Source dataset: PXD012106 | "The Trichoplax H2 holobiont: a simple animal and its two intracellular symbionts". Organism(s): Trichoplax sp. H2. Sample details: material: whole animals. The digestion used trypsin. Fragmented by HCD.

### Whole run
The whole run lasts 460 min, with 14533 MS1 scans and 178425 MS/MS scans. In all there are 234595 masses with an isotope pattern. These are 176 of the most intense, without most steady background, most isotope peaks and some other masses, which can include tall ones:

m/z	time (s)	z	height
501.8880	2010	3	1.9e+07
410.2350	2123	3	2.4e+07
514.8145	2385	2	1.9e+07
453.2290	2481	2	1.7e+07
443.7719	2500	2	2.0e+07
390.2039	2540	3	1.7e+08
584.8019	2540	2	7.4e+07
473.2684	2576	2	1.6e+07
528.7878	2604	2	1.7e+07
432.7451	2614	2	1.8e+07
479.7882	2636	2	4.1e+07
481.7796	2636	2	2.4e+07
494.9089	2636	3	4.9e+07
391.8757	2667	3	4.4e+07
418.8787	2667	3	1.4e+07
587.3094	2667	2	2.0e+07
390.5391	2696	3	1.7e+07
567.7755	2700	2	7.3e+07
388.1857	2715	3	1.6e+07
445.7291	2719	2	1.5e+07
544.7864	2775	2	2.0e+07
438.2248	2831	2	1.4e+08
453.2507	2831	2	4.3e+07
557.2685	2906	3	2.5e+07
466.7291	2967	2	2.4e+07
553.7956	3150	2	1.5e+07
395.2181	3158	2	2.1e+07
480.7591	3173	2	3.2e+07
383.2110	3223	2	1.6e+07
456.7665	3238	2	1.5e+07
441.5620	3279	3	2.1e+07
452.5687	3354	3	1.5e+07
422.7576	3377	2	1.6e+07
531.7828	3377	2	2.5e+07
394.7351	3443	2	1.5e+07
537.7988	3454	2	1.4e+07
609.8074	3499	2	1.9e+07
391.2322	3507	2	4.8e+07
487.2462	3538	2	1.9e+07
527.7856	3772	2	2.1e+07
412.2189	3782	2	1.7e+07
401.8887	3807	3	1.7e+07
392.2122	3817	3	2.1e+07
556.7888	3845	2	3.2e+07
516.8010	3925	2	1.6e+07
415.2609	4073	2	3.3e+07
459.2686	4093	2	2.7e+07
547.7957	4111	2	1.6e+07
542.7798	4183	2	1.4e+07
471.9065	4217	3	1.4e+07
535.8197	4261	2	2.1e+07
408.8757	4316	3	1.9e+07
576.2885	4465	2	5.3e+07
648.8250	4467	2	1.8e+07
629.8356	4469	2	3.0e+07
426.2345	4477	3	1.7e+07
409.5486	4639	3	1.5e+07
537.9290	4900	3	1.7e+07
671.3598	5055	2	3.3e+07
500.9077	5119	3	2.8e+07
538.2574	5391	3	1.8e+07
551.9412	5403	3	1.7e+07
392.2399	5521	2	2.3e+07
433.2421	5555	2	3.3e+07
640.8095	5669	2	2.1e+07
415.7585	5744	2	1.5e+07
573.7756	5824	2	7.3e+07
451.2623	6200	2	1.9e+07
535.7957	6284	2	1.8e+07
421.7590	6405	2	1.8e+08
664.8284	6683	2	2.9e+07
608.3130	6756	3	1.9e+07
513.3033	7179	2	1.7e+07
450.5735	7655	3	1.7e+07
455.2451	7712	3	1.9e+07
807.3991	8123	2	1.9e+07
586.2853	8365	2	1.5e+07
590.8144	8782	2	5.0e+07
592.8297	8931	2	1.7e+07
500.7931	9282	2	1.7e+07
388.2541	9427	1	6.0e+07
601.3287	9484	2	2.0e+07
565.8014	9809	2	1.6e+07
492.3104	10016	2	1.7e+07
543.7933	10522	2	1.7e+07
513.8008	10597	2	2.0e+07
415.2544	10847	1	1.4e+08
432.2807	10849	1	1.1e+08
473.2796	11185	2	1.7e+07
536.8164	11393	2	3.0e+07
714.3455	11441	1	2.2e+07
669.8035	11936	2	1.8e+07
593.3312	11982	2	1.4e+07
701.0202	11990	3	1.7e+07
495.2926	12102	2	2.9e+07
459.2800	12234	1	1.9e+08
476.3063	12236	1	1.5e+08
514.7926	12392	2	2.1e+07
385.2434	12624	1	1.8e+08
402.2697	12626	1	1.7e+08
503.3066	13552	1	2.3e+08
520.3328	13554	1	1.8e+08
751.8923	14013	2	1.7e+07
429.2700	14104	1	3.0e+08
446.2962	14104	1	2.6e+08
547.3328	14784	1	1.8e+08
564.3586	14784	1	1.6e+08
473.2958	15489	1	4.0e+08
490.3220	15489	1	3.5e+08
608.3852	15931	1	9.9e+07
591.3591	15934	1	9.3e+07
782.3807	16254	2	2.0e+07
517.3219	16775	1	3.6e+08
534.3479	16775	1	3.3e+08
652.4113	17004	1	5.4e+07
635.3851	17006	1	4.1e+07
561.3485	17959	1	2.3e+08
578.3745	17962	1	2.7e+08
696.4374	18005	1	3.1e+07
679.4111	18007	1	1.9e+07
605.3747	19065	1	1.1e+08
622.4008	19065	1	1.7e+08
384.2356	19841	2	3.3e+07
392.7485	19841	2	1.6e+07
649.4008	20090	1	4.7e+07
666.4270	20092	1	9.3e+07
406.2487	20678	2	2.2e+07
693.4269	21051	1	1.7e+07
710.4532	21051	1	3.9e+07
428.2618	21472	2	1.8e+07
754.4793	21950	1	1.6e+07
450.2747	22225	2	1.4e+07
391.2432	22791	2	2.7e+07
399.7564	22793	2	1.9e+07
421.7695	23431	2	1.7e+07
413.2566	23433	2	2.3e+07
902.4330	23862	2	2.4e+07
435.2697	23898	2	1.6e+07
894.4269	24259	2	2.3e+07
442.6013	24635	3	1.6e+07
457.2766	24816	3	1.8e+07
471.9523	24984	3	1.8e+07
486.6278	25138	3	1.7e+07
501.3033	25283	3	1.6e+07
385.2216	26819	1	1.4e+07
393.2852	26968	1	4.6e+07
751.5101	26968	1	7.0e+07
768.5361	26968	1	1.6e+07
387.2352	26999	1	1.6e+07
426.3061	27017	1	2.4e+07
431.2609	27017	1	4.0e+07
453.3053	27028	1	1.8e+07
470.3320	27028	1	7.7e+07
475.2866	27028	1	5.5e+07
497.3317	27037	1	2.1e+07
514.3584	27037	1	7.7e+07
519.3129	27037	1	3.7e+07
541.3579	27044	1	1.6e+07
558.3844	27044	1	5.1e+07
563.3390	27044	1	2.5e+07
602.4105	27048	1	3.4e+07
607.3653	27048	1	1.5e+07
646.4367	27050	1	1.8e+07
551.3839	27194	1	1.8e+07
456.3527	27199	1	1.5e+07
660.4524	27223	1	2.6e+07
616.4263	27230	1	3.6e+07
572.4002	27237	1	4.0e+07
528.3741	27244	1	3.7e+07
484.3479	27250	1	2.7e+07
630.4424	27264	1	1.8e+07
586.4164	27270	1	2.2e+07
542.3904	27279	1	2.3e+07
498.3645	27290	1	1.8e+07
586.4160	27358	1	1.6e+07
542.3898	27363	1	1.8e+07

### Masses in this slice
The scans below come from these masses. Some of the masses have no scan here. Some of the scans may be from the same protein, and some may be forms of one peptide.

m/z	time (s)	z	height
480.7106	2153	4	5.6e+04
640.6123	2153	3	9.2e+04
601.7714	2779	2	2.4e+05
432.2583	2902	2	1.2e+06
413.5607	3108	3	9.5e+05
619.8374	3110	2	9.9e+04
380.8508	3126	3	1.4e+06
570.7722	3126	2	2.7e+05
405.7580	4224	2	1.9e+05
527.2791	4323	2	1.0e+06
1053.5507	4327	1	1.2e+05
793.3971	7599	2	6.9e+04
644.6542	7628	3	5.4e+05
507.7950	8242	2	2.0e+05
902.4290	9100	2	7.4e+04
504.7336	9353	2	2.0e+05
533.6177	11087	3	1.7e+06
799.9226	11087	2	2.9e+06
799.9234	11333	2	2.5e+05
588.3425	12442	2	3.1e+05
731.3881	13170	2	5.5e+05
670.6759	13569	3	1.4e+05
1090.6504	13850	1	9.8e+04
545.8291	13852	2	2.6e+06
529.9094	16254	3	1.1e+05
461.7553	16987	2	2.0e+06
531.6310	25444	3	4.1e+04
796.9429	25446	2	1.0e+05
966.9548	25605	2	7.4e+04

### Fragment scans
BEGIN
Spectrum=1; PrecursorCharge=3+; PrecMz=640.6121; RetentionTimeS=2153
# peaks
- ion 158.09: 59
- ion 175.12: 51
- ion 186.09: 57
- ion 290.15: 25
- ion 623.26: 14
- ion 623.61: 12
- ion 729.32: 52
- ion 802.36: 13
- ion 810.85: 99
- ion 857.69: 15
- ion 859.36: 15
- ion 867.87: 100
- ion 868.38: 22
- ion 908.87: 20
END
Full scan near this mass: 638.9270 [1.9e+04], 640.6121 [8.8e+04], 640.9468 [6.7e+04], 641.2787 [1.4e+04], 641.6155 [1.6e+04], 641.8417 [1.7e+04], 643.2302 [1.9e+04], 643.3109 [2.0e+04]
Candidates, best first:
#1 NANYSQHRDDVSNEDR 90%
Identified fragments: a2+ 158.09 | y1+ 175.12 | b2+ 186.09 | y2+ 290.15 | y12++ 729.32 | y13++ 810.85 | y14-NH3++ 859.36 | y14++ 867.87

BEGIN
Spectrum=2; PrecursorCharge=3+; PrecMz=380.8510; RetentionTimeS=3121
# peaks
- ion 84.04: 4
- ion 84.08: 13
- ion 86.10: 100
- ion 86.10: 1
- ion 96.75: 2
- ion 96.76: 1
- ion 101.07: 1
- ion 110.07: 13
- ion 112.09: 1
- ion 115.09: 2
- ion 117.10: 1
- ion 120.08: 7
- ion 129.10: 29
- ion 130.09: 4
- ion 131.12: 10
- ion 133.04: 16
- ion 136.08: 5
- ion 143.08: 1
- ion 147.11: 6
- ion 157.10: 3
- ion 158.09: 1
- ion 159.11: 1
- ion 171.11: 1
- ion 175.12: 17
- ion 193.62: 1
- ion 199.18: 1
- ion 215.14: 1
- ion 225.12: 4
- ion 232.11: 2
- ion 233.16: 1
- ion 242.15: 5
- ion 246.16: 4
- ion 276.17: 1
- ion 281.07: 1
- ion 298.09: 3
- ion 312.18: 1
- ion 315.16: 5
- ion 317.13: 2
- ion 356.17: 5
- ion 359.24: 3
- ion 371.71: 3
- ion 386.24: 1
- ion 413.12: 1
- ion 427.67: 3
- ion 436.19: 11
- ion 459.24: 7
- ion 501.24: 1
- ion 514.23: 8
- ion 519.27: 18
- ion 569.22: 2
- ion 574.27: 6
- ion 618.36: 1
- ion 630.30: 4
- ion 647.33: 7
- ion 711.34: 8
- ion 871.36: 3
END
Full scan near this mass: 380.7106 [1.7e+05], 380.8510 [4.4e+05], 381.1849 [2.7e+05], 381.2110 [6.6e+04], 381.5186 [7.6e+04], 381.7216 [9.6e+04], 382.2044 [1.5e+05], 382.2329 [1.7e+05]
Candidates, best first:
#1 IGVC(cam)HDFHR 99%
Identified fragments: Imm-L/I 86.10 | Imm-H 110.07 | Imm-R-NH3 112.09 | Imm-F 120.08 | internal-GV-CO 129.10 | Imm-C(cam) 133.04 | internal-GV 157.10 | y1-NH3+ 158.09 | b2+ 171.11 | y1+ 175.12 | internal-C(cam)H 298.09 | y2+ 312.18 | internal-GVC(cam) 317.13 | y5++ 356.17 | internal-C(cam)HD 413.12 | y6-NH3++ 427.67 | y6++ 436.19 | y3+ 459.24 | y8++ 514.23 | y4+ 574.27 | y5+ 711.34 | y6+ 871.36

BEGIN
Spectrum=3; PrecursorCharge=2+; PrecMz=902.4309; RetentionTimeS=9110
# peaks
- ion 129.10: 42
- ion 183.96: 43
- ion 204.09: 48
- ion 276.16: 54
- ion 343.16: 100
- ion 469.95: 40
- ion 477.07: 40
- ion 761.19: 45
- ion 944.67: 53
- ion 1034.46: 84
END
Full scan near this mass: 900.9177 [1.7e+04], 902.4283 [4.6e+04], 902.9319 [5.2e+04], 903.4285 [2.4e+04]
Candidates, best first:
#1 LDNLQSVAQNC(cam)ADVEK 60%
Identified fragments: y1-H2O+ 129.10 | y2+ 276.16 | b3+ 343.16 | y9+ 1034.46

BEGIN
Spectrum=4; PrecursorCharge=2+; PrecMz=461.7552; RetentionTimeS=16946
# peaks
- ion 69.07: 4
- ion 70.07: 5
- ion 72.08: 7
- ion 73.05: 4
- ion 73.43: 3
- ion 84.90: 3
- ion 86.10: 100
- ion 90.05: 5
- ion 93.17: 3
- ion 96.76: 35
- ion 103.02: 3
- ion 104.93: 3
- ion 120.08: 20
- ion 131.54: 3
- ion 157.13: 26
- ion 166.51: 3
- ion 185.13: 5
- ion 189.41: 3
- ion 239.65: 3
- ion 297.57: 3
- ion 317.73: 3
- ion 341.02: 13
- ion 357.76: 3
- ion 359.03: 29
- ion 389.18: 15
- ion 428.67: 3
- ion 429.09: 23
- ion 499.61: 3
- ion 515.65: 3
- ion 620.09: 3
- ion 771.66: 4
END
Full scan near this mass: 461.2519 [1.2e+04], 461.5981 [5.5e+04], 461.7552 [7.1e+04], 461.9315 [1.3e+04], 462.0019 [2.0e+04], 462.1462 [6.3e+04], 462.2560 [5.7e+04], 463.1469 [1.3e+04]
Candidates, best first:
#1 ALPYQFIA 80%
Identified fragments: Imm-P 70.07 | Imm-L/I 86.10 | y1+ 90.05 | Imm-F 120.08 | a2+ 157.13 | b2+ 185.13 | internal-PYQ 389.18

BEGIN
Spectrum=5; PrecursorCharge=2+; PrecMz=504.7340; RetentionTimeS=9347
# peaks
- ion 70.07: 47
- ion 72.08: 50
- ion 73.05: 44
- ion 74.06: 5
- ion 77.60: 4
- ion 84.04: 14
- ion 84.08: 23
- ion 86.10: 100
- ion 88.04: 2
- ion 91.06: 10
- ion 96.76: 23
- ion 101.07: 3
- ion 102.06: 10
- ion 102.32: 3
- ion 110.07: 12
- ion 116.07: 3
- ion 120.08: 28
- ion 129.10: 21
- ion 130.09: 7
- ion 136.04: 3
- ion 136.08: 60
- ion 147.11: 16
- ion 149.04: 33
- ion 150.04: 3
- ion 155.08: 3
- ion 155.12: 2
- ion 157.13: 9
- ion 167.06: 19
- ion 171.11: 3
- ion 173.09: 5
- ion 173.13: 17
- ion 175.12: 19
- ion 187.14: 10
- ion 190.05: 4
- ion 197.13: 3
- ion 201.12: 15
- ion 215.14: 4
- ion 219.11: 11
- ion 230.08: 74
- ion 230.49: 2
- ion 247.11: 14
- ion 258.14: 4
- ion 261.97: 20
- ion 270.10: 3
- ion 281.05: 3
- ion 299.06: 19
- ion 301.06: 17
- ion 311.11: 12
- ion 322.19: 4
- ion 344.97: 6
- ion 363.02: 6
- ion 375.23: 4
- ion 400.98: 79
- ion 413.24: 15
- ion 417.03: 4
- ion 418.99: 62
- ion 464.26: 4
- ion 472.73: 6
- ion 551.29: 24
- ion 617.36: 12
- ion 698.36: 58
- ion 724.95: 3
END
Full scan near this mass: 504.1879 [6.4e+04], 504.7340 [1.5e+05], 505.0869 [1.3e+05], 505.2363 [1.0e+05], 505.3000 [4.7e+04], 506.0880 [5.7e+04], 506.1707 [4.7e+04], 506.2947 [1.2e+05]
Candidates, best first:
#1 YM(ox)FSAAFR 99%
Identified fragments: Imm-F 120.08 | Imm-Y 136.08 | y1+ 175.12 | b2-CH4SO+ 247.11 | b2+ 311.11 | y2+ 322.19 | y4+ 464.26 | precursor-CH4SO++ 472.73 | y5+ 551.29 | y6+ 698.36

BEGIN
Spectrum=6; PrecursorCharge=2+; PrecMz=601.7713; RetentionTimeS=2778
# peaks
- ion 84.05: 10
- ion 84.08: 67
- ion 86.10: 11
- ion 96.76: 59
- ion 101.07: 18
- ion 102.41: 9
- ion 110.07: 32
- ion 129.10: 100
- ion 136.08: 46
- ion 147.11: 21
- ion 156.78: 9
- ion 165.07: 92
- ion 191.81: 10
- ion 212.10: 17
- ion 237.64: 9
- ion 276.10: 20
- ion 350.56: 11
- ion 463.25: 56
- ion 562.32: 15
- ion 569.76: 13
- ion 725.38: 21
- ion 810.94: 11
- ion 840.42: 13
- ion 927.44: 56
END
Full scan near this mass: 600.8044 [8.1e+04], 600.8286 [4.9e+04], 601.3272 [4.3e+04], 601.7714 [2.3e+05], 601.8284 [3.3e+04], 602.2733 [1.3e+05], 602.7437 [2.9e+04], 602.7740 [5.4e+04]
Candidates, best first:
#1 M(ox)QSDYVSGTAK 99%
Identified fragments: Imm-Q-NH3 84.05 | Imm-K-NH3 84.08 | Imm-Q 101.07 | y1-H2O+ 129.10 | Imm-Y 136.08 | y1+ 147.11 | b2-CH4SO+ 212.10 | b2+ 276.10 | y5+ 463.25 | y6+ 562.32 | y7+ 725.38 | y8+ 840.42 | y9+ 927.44

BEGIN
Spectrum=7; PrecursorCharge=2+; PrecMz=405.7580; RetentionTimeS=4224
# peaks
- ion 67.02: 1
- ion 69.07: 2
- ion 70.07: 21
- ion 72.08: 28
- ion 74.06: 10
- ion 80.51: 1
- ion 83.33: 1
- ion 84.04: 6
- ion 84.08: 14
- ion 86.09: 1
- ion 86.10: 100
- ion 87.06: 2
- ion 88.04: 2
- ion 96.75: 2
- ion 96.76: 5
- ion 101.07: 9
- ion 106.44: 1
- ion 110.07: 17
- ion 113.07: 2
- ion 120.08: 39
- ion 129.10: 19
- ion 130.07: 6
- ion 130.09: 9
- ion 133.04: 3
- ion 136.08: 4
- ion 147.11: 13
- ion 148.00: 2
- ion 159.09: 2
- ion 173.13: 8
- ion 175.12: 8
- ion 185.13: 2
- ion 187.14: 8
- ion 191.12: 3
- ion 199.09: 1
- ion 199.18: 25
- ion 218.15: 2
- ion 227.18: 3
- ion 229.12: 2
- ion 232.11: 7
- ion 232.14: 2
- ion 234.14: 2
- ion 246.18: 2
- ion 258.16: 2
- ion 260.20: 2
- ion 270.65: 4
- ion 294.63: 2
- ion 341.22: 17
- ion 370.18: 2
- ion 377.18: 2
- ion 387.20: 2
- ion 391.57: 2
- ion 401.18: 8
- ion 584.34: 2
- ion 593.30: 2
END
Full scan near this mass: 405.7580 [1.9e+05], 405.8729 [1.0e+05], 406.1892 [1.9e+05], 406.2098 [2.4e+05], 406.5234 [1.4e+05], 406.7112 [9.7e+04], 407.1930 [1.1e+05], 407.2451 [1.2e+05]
Candidates, best first:
#1 IIAATPPK 60%
Identified fragments: Imm-P 70.07 | Imm-T 74.06 | Imm-K-NH3 84.08 | Imm-L/I 86.10 | y1-H2O+ 129.10 | y1-NH3+ 130.09 | y1+ 147.11 | internal-IA 185.13 | a2+ 199.18 | b2+ 227.18 | y3+ 341.22 | y6+ 584.34

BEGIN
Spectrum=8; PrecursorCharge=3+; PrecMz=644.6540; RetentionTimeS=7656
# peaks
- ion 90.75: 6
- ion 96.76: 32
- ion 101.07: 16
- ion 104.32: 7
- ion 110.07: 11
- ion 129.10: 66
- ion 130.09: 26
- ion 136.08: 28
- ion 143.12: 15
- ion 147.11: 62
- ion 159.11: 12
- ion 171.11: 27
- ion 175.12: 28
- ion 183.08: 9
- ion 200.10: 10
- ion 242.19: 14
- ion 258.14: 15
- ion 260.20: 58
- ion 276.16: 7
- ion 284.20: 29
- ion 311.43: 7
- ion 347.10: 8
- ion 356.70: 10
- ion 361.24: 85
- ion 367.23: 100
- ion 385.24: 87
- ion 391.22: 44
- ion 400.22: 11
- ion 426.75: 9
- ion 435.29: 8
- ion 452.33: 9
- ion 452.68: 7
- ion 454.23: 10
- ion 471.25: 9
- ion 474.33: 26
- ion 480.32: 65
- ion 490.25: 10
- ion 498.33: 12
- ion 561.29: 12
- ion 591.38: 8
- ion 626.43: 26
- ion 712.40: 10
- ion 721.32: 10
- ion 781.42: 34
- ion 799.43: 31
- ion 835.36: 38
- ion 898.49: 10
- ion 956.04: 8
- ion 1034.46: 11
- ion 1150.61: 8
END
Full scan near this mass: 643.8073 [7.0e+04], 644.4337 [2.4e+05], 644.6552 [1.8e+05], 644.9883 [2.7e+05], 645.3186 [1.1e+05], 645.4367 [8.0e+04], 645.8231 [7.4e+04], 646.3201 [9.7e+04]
Candidates, best first:
#1 KLDNLQSVAQNC(cam)ADVEK 99%
Identified fragments: Imm-Q 101.07 | y1-H2O+ 129.10 | y1-NH3+ 130.09 | y1+ 147.11 | b2+ 242.19 | y2-H2O+ 258.14 | y2+ 276.16 | internal-C(cam)AD 347.10 | b6++ 356.70 | b7-H2O++ 391.22 | b7++ 400.22 | b4-NH3+ 454.23 | b4+ 471.25 | y4+ 490.25 | y5+ 561.29 | b6+ 712.40 | y6+ 721.32 | b7-H2O+ 781.42 | b7+ 799.43 | y7+ 835.36 | b8+ 898.49 | y9+ 1034.46

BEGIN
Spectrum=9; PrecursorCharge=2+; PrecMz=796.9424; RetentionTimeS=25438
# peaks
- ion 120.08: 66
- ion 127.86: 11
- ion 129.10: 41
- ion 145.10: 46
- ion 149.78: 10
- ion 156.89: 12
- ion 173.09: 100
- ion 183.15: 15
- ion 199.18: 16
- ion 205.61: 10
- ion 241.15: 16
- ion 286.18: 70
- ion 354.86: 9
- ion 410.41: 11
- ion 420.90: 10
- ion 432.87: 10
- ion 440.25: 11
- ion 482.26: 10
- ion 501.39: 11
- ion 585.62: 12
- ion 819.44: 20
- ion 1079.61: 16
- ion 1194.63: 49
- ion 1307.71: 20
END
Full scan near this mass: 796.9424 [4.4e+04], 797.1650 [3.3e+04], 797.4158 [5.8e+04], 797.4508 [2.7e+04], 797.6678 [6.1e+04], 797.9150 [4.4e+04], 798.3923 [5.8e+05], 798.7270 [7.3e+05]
Candidates, best first:
#1 TALLDFLETLIESK 90%
Identified fragments: Imm-F 120.08 | y1-H2O+ 129.10 | a2+ 145.10 | b2+ 173.09 | b3+ 286.18 | y9+ 1079.61 | y10+ 1194.63 | y11+ 1307.71

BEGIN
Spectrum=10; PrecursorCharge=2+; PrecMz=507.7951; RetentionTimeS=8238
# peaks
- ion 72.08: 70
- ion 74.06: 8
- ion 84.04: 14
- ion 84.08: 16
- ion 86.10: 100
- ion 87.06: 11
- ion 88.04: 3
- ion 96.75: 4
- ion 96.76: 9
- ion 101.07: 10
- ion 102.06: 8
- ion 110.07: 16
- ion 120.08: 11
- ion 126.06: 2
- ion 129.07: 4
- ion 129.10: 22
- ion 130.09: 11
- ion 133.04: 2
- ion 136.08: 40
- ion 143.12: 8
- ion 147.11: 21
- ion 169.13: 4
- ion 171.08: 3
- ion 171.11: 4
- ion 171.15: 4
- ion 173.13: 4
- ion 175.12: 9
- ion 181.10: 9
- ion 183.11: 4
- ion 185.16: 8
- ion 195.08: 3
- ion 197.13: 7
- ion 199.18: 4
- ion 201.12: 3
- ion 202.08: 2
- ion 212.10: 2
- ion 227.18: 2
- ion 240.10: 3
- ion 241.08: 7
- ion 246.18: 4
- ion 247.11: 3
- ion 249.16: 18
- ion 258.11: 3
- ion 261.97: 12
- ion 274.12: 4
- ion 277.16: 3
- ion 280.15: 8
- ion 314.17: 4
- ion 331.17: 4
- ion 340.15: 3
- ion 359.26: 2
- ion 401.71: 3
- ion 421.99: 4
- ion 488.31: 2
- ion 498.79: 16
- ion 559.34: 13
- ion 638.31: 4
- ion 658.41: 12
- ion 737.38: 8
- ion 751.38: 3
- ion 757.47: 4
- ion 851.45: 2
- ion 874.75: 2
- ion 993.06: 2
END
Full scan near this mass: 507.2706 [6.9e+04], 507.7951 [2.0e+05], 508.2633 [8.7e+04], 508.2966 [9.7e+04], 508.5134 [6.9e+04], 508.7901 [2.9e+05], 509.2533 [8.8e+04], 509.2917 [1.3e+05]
Candidates, best first:
#1 QEVVAELVK 99%
Identified fragments: Imm-V 72.08 | Imm-E-H2O 84.04 | Imm-K-NH3 84.08 | Imm-L/I 86.10 | a1+ 101.07 | Imm-E 102.06 | y1-H2O+ 129.10 | y1-NH3+ 130.09 | internal-VA-CO 143.12 | y1+ 147.11 | internal-VA 171.11 | b2-H2O+ 240.10 | b2-NH3+ 241.08 | y2+ 246.18 | b2+ 258.11 | internal-AEL 314.17 | b3-NH3+ 340.15 | y3+ 359.26 | y4+ 488.31 | precursor-H2O++ 498.79 | y5+ 559.34 | b6-H2O+ 638.31 | y6+ 658.41 | y7+ 757.47 | b8-NH3+ 851.45

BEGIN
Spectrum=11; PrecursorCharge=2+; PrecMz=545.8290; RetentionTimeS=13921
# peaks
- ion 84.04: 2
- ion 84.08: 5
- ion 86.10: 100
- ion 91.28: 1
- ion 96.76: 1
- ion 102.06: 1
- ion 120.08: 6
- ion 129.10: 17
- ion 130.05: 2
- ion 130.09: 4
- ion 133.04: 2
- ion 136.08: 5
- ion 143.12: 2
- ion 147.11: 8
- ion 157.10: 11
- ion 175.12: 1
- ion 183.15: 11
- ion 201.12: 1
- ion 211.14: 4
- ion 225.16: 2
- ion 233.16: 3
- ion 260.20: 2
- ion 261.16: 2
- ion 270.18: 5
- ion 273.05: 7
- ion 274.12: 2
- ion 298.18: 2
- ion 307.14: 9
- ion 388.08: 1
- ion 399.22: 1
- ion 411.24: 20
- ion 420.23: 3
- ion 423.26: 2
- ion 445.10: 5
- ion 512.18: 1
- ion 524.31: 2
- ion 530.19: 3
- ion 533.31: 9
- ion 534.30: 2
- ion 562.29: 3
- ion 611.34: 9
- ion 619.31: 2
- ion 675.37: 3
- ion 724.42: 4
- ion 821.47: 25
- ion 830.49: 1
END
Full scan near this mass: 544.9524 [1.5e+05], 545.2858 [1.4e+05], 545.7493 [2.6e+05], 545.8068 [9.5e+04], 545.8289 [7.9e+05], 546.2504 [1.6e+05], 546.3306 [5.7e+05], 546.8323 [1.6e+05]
Candidates, best first:
#1 GVIPLSTYLK 99%
Identified fragments: Imm-K-NH3 84.08 | Imm-L/I 86.10 | a2+ 129.10 | y1-NH3+ 130.09 | Imm-Y 136.08 | y1+ 147.11 | b2+ 157.10 | internal-IP-CO 183.15 | internal-LS 201.12 | internal-IP 211.14 | y2+ 260.20 | b3+ 270.18 | internal-PLS 298.18 | internal-PLST 399.22 | y7++ 411.24 | y3+ 423.26 | y4+ 524.31 | internal-PLSTY 562.29 | y5+ 611.34 | internal-PLSTYL 675.37 | y6+ 724.42 | y7+ 821.47

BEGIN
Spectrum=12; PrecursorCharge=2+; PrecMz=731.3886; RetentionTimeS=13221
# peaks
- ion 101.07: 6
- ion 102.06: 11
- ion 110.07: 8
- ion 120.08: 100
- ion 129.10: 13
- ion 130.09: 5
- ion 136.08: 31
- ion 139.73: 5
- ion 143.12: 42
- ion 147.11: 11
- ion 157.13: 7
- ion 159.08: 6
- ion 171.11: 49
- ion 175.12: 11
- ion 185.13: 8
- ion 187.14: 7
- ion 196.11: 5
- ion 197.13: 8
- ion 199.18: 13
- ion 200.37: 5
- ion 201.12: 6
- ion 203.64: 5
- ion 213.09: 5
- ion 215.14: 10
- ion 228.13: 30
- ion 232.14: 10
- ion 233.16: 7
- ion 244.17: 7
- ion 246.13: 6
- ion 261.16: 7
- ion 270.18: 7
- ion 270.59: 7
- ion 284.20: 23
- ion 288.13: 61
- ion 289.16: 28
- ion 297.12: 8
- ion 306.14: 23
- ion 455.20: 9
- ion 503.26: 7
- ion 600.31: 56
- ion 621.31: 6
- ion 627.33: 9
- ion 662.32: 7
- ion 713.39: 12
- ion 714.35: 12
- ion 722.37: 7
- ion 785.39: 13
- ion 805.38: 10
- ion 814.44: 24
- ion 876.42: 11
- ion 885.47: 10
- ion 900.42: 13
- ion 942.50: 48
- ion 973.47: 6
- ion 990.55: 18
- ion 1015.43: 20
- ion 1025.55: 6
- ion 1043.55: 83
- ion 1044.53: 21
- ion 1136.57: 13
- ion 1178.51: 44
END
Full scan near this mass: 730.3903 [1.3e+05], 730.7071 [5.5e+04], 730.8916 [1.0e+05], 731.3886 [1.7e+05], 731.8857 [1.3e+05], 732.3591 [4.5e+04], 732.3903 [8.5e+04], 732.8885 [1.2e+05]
Candidates, best first:
#1 ASFITGATLPVDGGR 99%
Identified fragments: Imm-F 120.08 | b2+ 159.08 | y1+ 175.12 | internal-IT-CO 187.14 | internal-PV 197.13 | internal-IT 215.14 | y2+ 232.14 | internal-FI-CO 233.16 | internal-FI 261.16 | b3-H2O+ 288.13 | y3+ 289.16 | b3+ 306.14 | y5+ 503.26 | y6+ 600.31 | y7+ 713.39 | y8+ 814.44 | y10+ 942.50 | y11+ 1043.55

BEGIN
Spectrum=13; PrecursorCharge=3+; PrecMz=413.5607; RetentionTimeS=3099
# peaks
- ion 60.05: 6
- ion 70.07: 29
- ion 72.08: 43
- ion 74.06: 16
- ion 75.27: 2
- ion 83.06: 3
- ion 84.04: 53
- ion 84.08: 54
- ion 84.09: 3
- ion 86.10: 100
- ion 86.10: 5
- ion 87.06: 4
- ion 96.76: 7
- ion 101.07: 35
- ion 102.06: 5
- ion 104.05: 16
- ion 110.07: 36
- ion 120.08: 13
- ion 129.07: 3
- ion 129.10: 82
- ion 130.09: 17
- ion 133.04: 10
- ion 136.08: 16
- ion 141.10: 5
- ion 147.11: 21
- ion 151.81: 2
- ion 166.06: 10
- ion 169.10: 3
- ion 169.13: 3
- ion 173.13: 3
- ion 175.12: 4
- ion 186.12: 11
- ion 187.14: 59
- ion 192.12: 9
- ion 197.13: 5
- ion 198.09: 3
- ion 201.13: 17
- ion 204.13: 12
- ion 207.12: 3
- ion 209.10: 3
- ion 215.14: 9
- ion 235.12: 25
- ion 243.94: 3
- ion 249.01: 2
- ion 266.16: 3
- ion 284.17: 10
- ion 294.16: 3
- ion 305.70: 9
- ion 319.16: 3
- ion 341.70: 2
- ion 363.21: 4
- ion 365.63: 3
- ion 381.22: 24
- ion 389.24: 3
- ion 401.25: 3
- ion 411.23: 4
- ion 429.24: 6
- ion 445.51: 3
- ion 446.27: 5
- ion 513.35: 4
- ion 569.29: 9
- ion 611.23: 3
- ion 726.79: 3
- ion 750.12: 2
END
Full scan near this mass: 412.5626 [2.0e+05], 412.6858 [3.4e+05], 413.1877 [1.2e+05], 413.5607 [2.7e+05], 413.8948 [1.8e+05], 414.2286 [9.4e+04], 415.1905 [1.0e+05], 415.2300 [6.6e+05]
Candidates, best first:
#1 GKGSVQLGMPHK 99%
Identified fragments: Imm-S 60.05 | Imm-P 70.07 | Imm-V 72.08 | y1++ 74.06 | Imm-Q-NH3 84.04 | Imm-K-NH3 84.08 | Imm-L/I 86.10 | Imm-Q 101.07 | Imm-M 104.05 | Imm-H 110.07 | y1-H2O+ 129.10 | y1-NH3+ 130.09 | y1+ 147.11 | b2-NH3+ 169.10 | b2+ 186.12 | y2-H2O+ 266.16 | y2+ 284.17 | y3-H2O+ 363.21 | y3+ 381.22 | a5+ 401.25 | b5-H2O+ 411.23 | b5+ 429.24 | y5+ 569.29

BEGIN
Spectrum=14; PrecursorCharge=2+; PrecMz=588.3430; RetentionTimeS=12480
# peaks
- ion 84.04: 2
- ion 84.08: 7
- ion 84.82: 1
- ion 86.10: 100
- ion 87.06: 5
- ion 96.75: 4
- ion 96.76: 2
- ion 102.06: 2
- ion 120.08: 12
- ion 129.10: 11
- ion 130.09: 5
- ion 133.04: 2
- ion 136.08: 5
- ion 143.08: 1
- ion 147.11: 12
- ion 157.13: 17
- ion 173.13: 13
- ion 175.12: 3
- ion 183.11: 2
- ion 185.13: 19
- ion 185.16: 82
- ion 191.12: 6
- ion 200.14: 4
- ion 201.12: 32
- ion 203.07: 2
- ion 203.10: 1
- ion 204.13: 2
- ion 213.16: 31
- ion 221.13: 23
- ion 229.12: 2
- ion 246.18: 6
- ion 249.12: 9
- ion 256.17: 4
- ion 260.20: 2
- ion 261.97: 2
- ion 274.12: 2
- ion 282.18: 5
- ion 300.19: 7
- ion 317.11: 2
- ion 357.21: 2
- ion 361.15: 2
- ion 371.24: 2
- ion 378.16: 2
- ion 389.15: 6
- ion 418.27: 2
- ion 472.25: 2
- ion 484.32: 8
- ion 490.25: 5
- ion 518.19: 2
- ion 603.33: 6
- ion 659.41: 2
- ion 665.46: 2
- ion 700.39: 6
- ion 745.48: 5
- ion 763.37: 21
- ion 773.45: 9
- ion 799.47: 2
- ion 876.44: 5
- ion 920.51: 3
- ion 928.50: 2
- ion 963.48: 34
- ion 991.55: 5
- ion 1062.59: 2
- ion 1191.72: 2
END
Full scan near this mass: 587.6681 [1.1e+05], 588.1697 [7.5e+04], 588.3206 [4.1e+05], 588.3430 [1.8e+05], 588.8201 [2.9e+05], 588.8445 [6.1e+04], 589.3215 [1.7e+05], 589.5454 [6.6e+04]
Candidates, best first:
#1 IAAFNIQTLGK 99%
Identified fragments: Imm-Q-NH3 84.04 | Imm-K-NH3 84.08 | Imm-L/I 86.10 | Imm-N 87.06 | Imm-F 120.08 | y1-H2O+ 129.10 | y1-NH3+ 130.09 | y1+ 147.11 | a2+ 157.13 | b2+ 185.13 | y2+ 204.13 | b3+ 256.17 | y3-NH3+ 300.19 | y4+ 418.27 | y6+ 659.41 | y7+ 773.45 | y8+ 920.51 | y9+ 991.55 | y10+ 1062.59
Further peaks fit a co-eluting peptide: TFEVTDLPVR (2+, m/z 588.82): y1+ 175.12 | b2+ 249.12 | y3+ 371.24 | b3+ 378.16 | y4+ 484.32 | y6+ 700.39 | y7+ 799.47 | y8+ 928.50

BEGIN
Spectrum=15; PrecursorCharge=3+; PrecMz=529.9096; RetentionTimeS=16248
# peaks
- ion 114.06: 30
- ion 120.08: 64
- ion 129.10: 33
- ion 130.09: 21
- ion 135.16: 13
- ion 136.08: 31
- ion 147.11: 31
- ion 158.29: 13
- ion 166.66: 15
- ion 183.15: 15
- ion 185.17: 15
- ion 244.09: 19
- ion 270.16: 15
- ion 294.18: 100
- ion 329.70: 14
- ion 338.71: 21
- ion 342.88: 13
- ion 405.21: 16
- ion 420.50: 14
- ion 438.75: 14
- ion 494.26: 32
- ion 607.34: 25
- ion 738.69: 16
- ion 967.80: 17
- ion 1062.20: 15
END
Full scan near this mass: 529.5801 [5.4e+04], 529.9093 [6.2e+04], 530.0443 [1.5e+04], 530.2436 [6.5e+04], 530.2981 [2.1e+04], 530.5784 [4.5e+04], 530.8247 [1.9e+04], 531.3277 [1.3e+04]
Candidates, best first: no confident match

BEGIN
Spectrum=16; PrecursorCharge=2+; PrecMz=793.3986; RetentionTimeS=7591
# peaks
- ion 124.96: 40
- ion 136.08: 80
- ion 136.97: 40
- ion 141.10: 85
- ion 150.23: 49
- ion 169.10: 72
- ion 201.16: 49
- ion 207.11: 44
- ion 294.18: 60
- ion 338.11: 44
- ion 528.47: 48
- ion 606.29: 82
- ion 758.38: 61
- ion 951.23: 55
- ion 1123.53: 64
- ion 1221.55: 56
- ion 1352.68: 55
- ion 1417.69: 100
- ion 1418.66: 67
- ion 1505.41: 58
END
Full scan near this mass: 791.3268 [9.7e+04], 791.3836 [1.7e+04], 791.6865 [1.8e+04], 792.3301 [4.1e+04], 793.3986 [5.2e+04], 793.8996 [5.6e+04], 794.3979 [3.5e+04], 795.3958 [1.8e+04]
Candidates, best first:
#1 APPVVVDNTSPGSSMK 60%
Identified fragments: a2+ 141.10 | b2+ 169.10 | internal-PPV 294.18 | y6+ 606.29 | y12+ 1221.55 | y14+ 1417.69

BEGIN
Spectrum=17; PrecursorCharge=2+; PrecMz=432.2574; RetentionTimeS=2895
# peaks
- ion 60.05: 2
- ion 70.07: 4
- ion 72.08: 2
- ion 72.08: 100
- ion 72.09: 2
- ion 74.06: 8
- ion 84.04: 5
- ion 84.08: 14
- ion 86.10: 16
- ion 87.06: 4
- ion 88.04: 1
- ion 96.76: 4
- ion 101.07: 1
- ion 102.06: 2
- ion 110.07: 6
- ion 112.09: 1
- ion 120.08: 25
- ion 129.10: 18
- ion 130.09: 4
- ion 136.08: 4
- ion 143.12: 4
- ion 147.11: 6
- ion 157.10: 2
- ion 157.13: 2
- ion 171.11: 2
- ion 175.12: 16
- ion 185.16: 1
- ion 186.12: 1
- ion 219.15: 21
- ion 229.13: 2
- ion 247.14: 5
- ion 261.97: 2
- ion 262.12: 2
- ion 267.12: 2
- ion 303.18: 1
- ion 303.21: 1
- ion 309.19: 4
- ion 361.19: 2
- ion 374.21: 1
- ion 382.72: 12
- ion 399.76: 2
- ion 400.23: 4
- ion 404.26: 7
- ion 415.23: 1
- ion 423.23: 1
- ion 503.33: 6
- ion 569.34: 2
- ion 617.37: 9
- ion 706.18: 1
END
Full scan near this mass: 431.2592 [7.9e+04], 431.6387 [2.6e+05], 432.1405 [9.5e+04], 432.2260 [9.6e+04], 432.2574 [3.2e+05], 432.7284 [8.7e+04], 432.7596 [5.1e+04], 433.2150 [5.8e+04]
Candidates, best first:
#1 VFNVTKR 99%
Identified fragments: Imm-V 72.08 | Imm-T 74.06 | Imm-K-NH3 84.08 | Imm-N 87.06 | Imm-R-NH3 112.09 | Imm-F 120.08 | y1+ 175.12 | a2+ 219.15 | b2+ 247.14 | internal-FN 262.12 | y2+ 303.21 | y5++ 309.19 | b3+ 361.19 | y6-NH3++ 374.21 | y6++ 382.72 | y3+ 404.26 | y4+ 503.33 | y5+ 617.37

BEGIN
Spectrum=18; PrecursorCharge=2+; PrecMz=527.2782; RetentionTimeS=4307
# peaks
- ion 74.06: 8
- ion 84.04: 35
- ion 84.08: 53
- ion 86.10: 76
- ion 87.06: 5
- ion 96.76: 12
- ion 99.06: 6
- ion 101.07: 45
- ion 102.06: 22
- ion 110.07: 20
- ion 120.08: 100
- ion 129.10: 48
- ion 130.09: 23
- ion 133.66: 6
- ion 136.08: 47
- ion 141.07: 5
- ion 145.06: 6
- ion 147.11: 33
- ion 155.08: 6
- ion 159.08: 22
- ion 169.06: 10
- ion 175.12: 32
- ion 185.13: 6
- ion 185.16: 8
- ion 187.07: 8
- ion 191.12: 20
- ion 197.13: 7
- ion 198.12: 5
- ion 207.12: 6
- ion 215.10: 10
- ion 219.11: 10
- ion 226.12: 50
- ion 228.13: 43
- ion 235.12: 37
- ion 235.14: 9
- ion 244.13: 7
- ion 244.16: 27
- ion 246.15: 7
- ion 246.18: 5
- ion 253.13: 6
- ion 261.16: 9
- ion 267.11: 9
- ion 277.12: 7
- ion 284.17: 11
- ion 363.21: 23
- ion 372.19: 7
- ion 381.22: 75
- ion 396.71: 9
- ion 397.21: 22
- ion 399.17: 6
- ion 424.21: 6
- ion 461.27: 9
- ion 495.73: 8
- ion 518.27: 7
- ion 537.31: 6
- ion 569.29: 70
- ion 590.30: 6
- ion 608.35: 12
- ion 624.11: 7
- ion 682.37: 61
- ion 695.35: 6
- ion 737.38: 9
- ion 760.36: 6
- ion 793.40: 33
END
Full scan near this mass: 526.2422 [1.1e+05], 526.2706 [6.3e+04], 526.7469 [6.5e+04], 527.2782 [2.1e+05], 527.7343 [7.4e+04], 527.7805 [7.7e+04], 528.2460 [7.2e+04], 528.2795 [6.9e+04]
Relative to scan 13, the neutral mass is about 185.12 Da lighter. Recurring here: scan 13's y1+, y2+, y3+ and y5+. Moved by the same mass: that scan's b5+ to 244.13 (b3+ here).
Candidates, best first:
#1 GSVQLGMPHK 99%
Identified fragments: Imm-Q-NH3 84.04 | Imm-K-NH3 84.08 | Imm-L/I 86.10 | Imm-Q 101.07 | Imm-H 110.07 | y1-H2O+ 129.10 | y1-NH3+ 130.09 | b2+ 145.06 | y1+ 147.11 | b3-H2O+ 226.12 | b3+ 244.13 | y2+ 284.17 | y3-H2O+ 363.21 | b4+ 372.19 | y3+ 381.22 | y7-NH3++ 397.21 | precursor-H2O++ 518.27 | y5+ 569.29 | y6+ 682.37 | y7-NH3+ 793.40

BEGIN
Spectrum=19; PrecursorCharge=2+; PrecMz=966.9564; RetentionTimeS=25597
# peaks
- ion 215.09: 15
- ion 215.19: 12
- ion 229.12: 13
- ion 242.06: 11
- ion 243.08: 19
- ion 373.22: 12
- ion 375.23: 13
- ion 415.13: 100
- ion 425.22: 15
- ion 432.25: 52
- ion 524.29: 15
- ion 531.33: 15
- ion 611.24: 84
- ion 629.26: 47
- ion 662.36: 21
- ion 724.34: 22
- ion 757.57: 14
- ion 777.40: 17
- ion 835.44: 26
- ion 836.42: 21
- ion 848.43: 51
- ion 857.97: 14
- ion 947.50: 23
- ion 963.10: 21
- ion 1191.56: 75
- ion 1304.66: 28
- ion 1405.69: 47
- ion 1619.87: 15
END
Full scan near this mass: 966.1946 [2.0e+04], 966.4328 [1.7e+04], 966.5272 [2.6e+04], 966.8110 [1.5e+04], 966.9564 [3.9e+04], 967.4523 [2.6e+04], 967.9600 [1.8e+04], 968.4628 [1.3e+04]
Candidates, best first:
#1 C(pyrocam)VDGLTLDEVADMVGSLR 75%
Identified fragments: a2+ 215.09 | internal-LD 229.12 | b2+ 243.08 | y3+ 375.23 | b4+ 415.13 | y4+ 432.25 | y5+ 531.33 | b6-H2O+ 611.24 | b6+ 629.26 | y6+ 662.36 | b7-H2O+ 724.34 | y7+ 777.40 | y8+ 848.43 | y9+ 947.50 | y11+ 1191.56 | y12+ 1304.66 | y13+ 1405.69

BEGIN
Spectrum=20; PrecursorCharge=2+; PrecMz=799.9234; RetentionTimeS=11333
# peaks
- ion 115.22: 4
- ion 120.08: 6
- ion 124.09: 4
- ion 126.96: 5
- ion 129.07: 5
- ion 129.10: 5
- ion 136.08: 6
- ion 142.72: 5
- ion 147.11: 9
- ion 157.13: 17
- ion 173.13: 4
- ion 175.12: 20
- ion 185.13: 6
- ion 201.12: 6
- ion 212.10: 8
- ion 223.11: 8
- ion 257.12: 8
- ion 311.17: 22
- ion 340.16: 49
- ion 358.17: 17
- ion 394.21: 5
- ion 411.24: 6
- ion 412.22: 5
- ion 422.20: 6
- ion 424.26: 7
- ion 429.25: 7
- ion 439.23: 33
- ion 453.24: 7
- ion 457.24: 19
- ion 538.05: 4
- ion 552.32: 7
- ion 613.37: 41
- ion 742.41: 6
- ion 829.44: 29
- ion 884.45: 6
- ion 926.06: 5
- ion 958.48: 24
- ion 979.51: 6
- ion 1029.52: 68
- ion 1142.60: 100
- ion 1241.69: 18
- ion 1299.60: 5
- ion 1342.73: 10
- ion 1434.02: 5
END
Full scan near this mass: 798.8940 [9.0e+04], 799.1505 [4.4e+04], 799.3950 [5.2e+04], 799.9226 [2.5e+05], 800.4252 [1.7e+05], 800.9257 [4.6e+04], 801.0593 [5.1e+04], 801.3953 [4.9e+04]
Candidates, best first:
#1 GAQTVIAESEPEVLR 99%
Identified fragments: b2+ 129.07 | internal-IA-CO 157.13 | internal-TV-CO 173.13 | y1+ 175.12 | internal-IA 185.13 | internal-TV 201.12 | b3+ 257.12 | b4-H2O+ 340.16 | b4+ 358.17 | a5+ 429.25 | b5-H2O+ 439.23 | b5+ 457.24 | b6-H2O+ 552.32 | y5+ 613.37 | y6+ 742.41 | y7+ 829.44 | y8+ 958.48 | y9+ 1029.52 | y10+ 1142.60 | y11+ 1241.69 | y12+ 1342.73

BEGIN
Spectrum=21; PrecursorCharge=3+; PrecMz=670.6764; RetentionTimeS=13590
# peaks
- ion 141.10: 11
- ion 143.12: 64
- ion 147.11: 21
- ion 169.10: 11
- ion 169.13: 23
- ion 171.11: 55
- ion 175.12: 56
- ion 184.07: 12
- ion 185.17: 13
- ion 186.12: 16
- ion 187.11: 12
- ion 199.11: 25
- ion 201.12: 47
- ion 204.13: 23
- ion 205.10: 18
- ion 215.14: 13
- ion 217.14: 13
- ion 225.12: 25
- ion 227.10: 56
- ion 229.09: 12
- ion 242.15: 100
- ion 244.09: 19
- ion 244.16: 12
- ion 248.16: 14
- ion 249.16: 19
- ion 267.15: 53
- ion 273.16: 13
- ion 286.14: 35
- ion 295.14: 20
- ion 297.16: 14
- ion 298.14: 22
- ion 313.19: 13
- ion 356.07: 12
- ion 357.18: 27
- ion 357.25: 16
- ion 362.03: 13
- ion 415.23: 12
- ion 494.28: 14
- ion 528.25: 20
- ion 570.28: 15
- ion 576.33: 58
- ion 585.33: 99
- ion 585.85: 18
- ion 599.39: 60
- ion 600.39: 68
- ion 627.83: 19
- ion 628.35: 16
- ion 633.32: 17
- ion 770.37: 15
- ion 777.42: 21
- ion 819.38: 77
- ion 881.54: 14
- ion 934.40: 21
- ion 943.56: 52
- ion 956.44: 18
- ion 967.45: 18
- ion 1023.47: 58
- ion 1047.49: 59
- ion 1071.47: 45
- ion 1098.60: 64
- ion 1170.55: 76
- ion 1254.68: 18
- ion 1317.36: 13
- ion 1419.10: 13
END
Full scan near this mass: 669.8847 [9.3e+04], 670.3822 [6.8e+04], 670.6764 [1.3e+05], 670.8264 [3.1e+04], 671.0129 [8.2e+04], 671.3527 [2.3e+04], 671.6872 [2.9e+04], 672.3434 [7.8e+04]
Candidates, best first:
#1 LQAVDVTIVDADELSHER 90%
Identified fragments: y1+ 175.12 | b2-NH3+ 225.12 | b2+ 242.15 | b3+ 313.19 | y4+ 528.25 | y11-H2O++ 633.32 | y6+ 770.37 | y8+ 956.44 | y9+ 1071.47 | y10+ 1170.55

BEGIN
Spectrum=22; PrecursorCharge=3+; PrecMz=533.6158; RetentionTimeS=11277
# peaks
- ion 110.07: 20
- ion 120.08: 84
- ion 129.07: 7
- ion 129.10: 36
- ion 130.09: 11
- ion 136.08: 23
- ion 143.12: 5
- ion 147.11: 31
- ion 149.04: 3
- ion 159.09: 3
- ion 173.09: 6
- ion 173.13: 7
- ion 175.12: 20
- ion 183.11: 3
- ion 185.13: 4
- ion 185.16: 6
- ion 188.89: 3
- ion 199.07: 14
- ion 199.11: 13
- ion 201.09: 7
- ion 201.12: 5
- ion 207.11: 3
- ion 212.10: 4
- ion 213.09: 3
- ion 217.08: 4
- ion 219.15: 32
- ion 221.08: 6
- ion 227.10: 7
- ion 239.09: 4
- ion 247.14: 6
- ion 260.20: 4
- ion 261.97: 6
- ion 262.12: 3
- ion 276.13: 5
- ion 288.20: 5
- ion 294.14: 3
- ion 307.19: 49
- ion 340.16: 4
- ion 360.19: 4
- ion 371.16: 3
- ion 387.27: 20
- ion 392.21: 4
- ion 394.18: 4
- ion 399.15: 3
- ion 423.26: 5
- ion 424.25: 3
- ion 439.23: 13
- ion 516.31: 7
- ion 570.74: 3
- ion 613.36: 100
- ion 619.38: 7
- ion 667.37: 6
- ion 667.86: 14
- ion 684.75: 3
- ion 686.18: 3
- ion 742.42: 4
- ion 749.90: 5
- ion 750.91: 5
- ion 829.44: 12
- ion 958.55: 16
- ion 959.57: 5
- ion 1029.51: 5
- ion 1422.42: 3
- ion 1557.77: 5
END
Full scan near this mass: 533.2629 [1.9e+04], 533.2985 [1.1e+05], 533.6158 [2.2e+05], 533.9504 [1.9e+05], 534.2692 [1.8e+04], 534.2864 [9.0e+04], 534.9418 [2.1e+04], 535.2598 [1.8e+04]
The same neutral mass as scan 20, at another charge. Recurring here: that scan's b2+, y1+, y5+, y7+ and y9+.
Candidates, best first:
#1 GAQTVIAESEPEVLR 99%
Identified fragments: b2+ 129.07 | y1+ 175.12 | y2+ 288.20 | y5++ 307.19 | b4-H2O+ 340.16 | y3+ 387.27 | b5-H2O+ 439.23 | y4+ 516.31 | y5+ 613.36 | y7+ 829.44 | y9+ 1029.51

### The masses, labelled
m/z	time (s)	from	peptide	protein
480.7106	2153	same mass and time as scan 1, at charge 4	NANYSQHRDDVSNEDR	PID domain-containing protein (B3S225)
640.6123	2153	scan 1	NANYSQHRDDVSNEDR	PID domain-containing protein (B3S225)
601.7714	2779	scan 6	M(ox)QSDYVSGTAK	Deoxyribonuclease (B3RWZ1)
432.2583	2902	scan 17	VFNVTKR	Large ribosomal subunit protein eL21 (B3RMF8)
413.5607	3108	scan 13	GKGSVQLGMPHK	Large ribosomal subunit protein eL21 (B3RMF8)
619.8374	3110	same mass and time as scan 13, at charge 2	GKGSVQLGMPHK	Large ribosomal subunit protein eL21 (B3RMF8)
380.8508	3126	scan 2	IGVC(cam)HDFHR	CSD domain-containing protein (B3RN06)
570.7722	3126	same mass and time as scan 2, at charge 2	IGVC(cam)HDFHR	CSD domain-containing protein (B3RN06)
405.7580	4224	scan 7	IIAATPPK (uncertain)	PID domain-containing protein (B3S225), if the peptide is right
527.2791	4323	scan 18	GSVQLGMPHK	Large ribosomal subunit protein eL21 (B3RMF8)
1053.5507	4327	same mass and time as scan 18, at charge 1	GSVQLGMPHK	Large ribosomal subunit protein eL21 (B3RMF8)
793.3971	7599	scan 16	APPVVVDNTSPGSSMK (uncertain)	MAGUK p55 subfamily member 7 (B3RRY8), if the peptide is right
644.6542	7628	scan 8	KLDNLQSVAQNC(cam)ADVEK	Ketoreductase domain-containing protein (B3RXK8)
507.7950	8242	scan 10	QEVVAELVK	Deoxyribonuclease (B3RWZ1)
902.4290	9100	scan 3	LDNLQSVAQNC(cam)ADVEK (uncertain)	Ketoreductase domain-containing protein (B3RXK8), if the peptide is right
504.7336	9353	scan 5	YM(ox)FSAAFR	Large ribosomal subunit protein eL21 (B3RMF8)
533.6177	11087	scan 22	GAQTVIAESEPEVLR	Large ribosomal subunit protein eL21 (B3RMF8)
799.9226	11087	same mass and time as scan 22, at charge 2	GAQTVIAESEPEVLR	Large ribosomal subunit protein eL21 (B3RMF8)
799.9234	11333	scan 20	GAQTVIAESEPEVLR	Large ribosomal subunit protein eL21 (B3RMF8)
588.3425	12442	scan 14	IAAFNIQTLGK	Deoxyribonuclease (B3RWZ1)
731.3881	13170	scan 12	ASFITGATLPVDGGR	Ketoreductase domain-containing protein (B3RXK8)
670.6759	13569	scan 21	LQAVDVTIVDADELSHER	CSD domain-containing protein (B3RN06)
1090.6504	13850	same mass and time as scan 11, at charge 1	GVIPLSTYLK	Large ribosomal subunit protein eL21 (B3RMF8)
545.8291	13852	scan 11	GVIPLSTYLK	Large ribosomal subunit protein eL21 (B3RMF8)
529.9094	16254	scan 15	no label	-
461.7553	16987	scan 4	ALPYQFIA (uncertain)	Large ribosomal subunit protein eL21 (B3RMF8), if the peptide is right
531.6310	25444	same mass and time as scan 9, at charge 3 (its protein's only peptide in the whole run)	TALLDFLETLIESK	D-2-hydroxyglutarate dehydrogenase, mitochondrial (B3S947) (rests on one peptide)
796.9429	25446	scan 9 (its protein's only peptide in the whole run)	TALLDFLETLIESK	D-2-hydroxyglutarate dehydrogenase, mitochondrial (B3S947) (rests on one peptide)
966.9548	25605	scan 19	C(pyrocam)VDGLTLDEVADMVGSLR (uncertain)	MAGUK p55 subfamily member 7 (B3RRY8), if the peptide is right

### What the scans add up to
- Scans 2 and 21: 2 peptides of CSD domain-containing protein (TRIADDRAFT_20474, B3RN06, Trichoplax adhaerens). These scans cover residues 40-48 and 97-114 of its 116 residues.
- Scans 5, 11, 13, 17, 18, 20 and 22: 6 peptides of Large ribosomal subunit protein eL21 (TRIADDRAFT_37276, B3RMF8, Trichoplax adhaerens). These scans cover residues 13-20, 23-32, 44-55, 64-70 and 137-151 of its 159 residues. Scan 4 may belong here too.
- Scans 6, 10 and 14: 3 peptides of Deoxyribonuclease (TRIADDRAFT_25440, B3RWZ1, Trichoplax adhaerens). These scans cover residues 16-26, 32-40 and 233-243 of its 273 residues.
- Scans 8 and 12: 2 peptides of Ketoreductase domain-containing protein (TRIADDRAFT_50287, B3RXK8, Trichoplax adhaerens). These scans cover residues 39-55 and 224-238 of its 244 residues. Scan 3 may belong here too.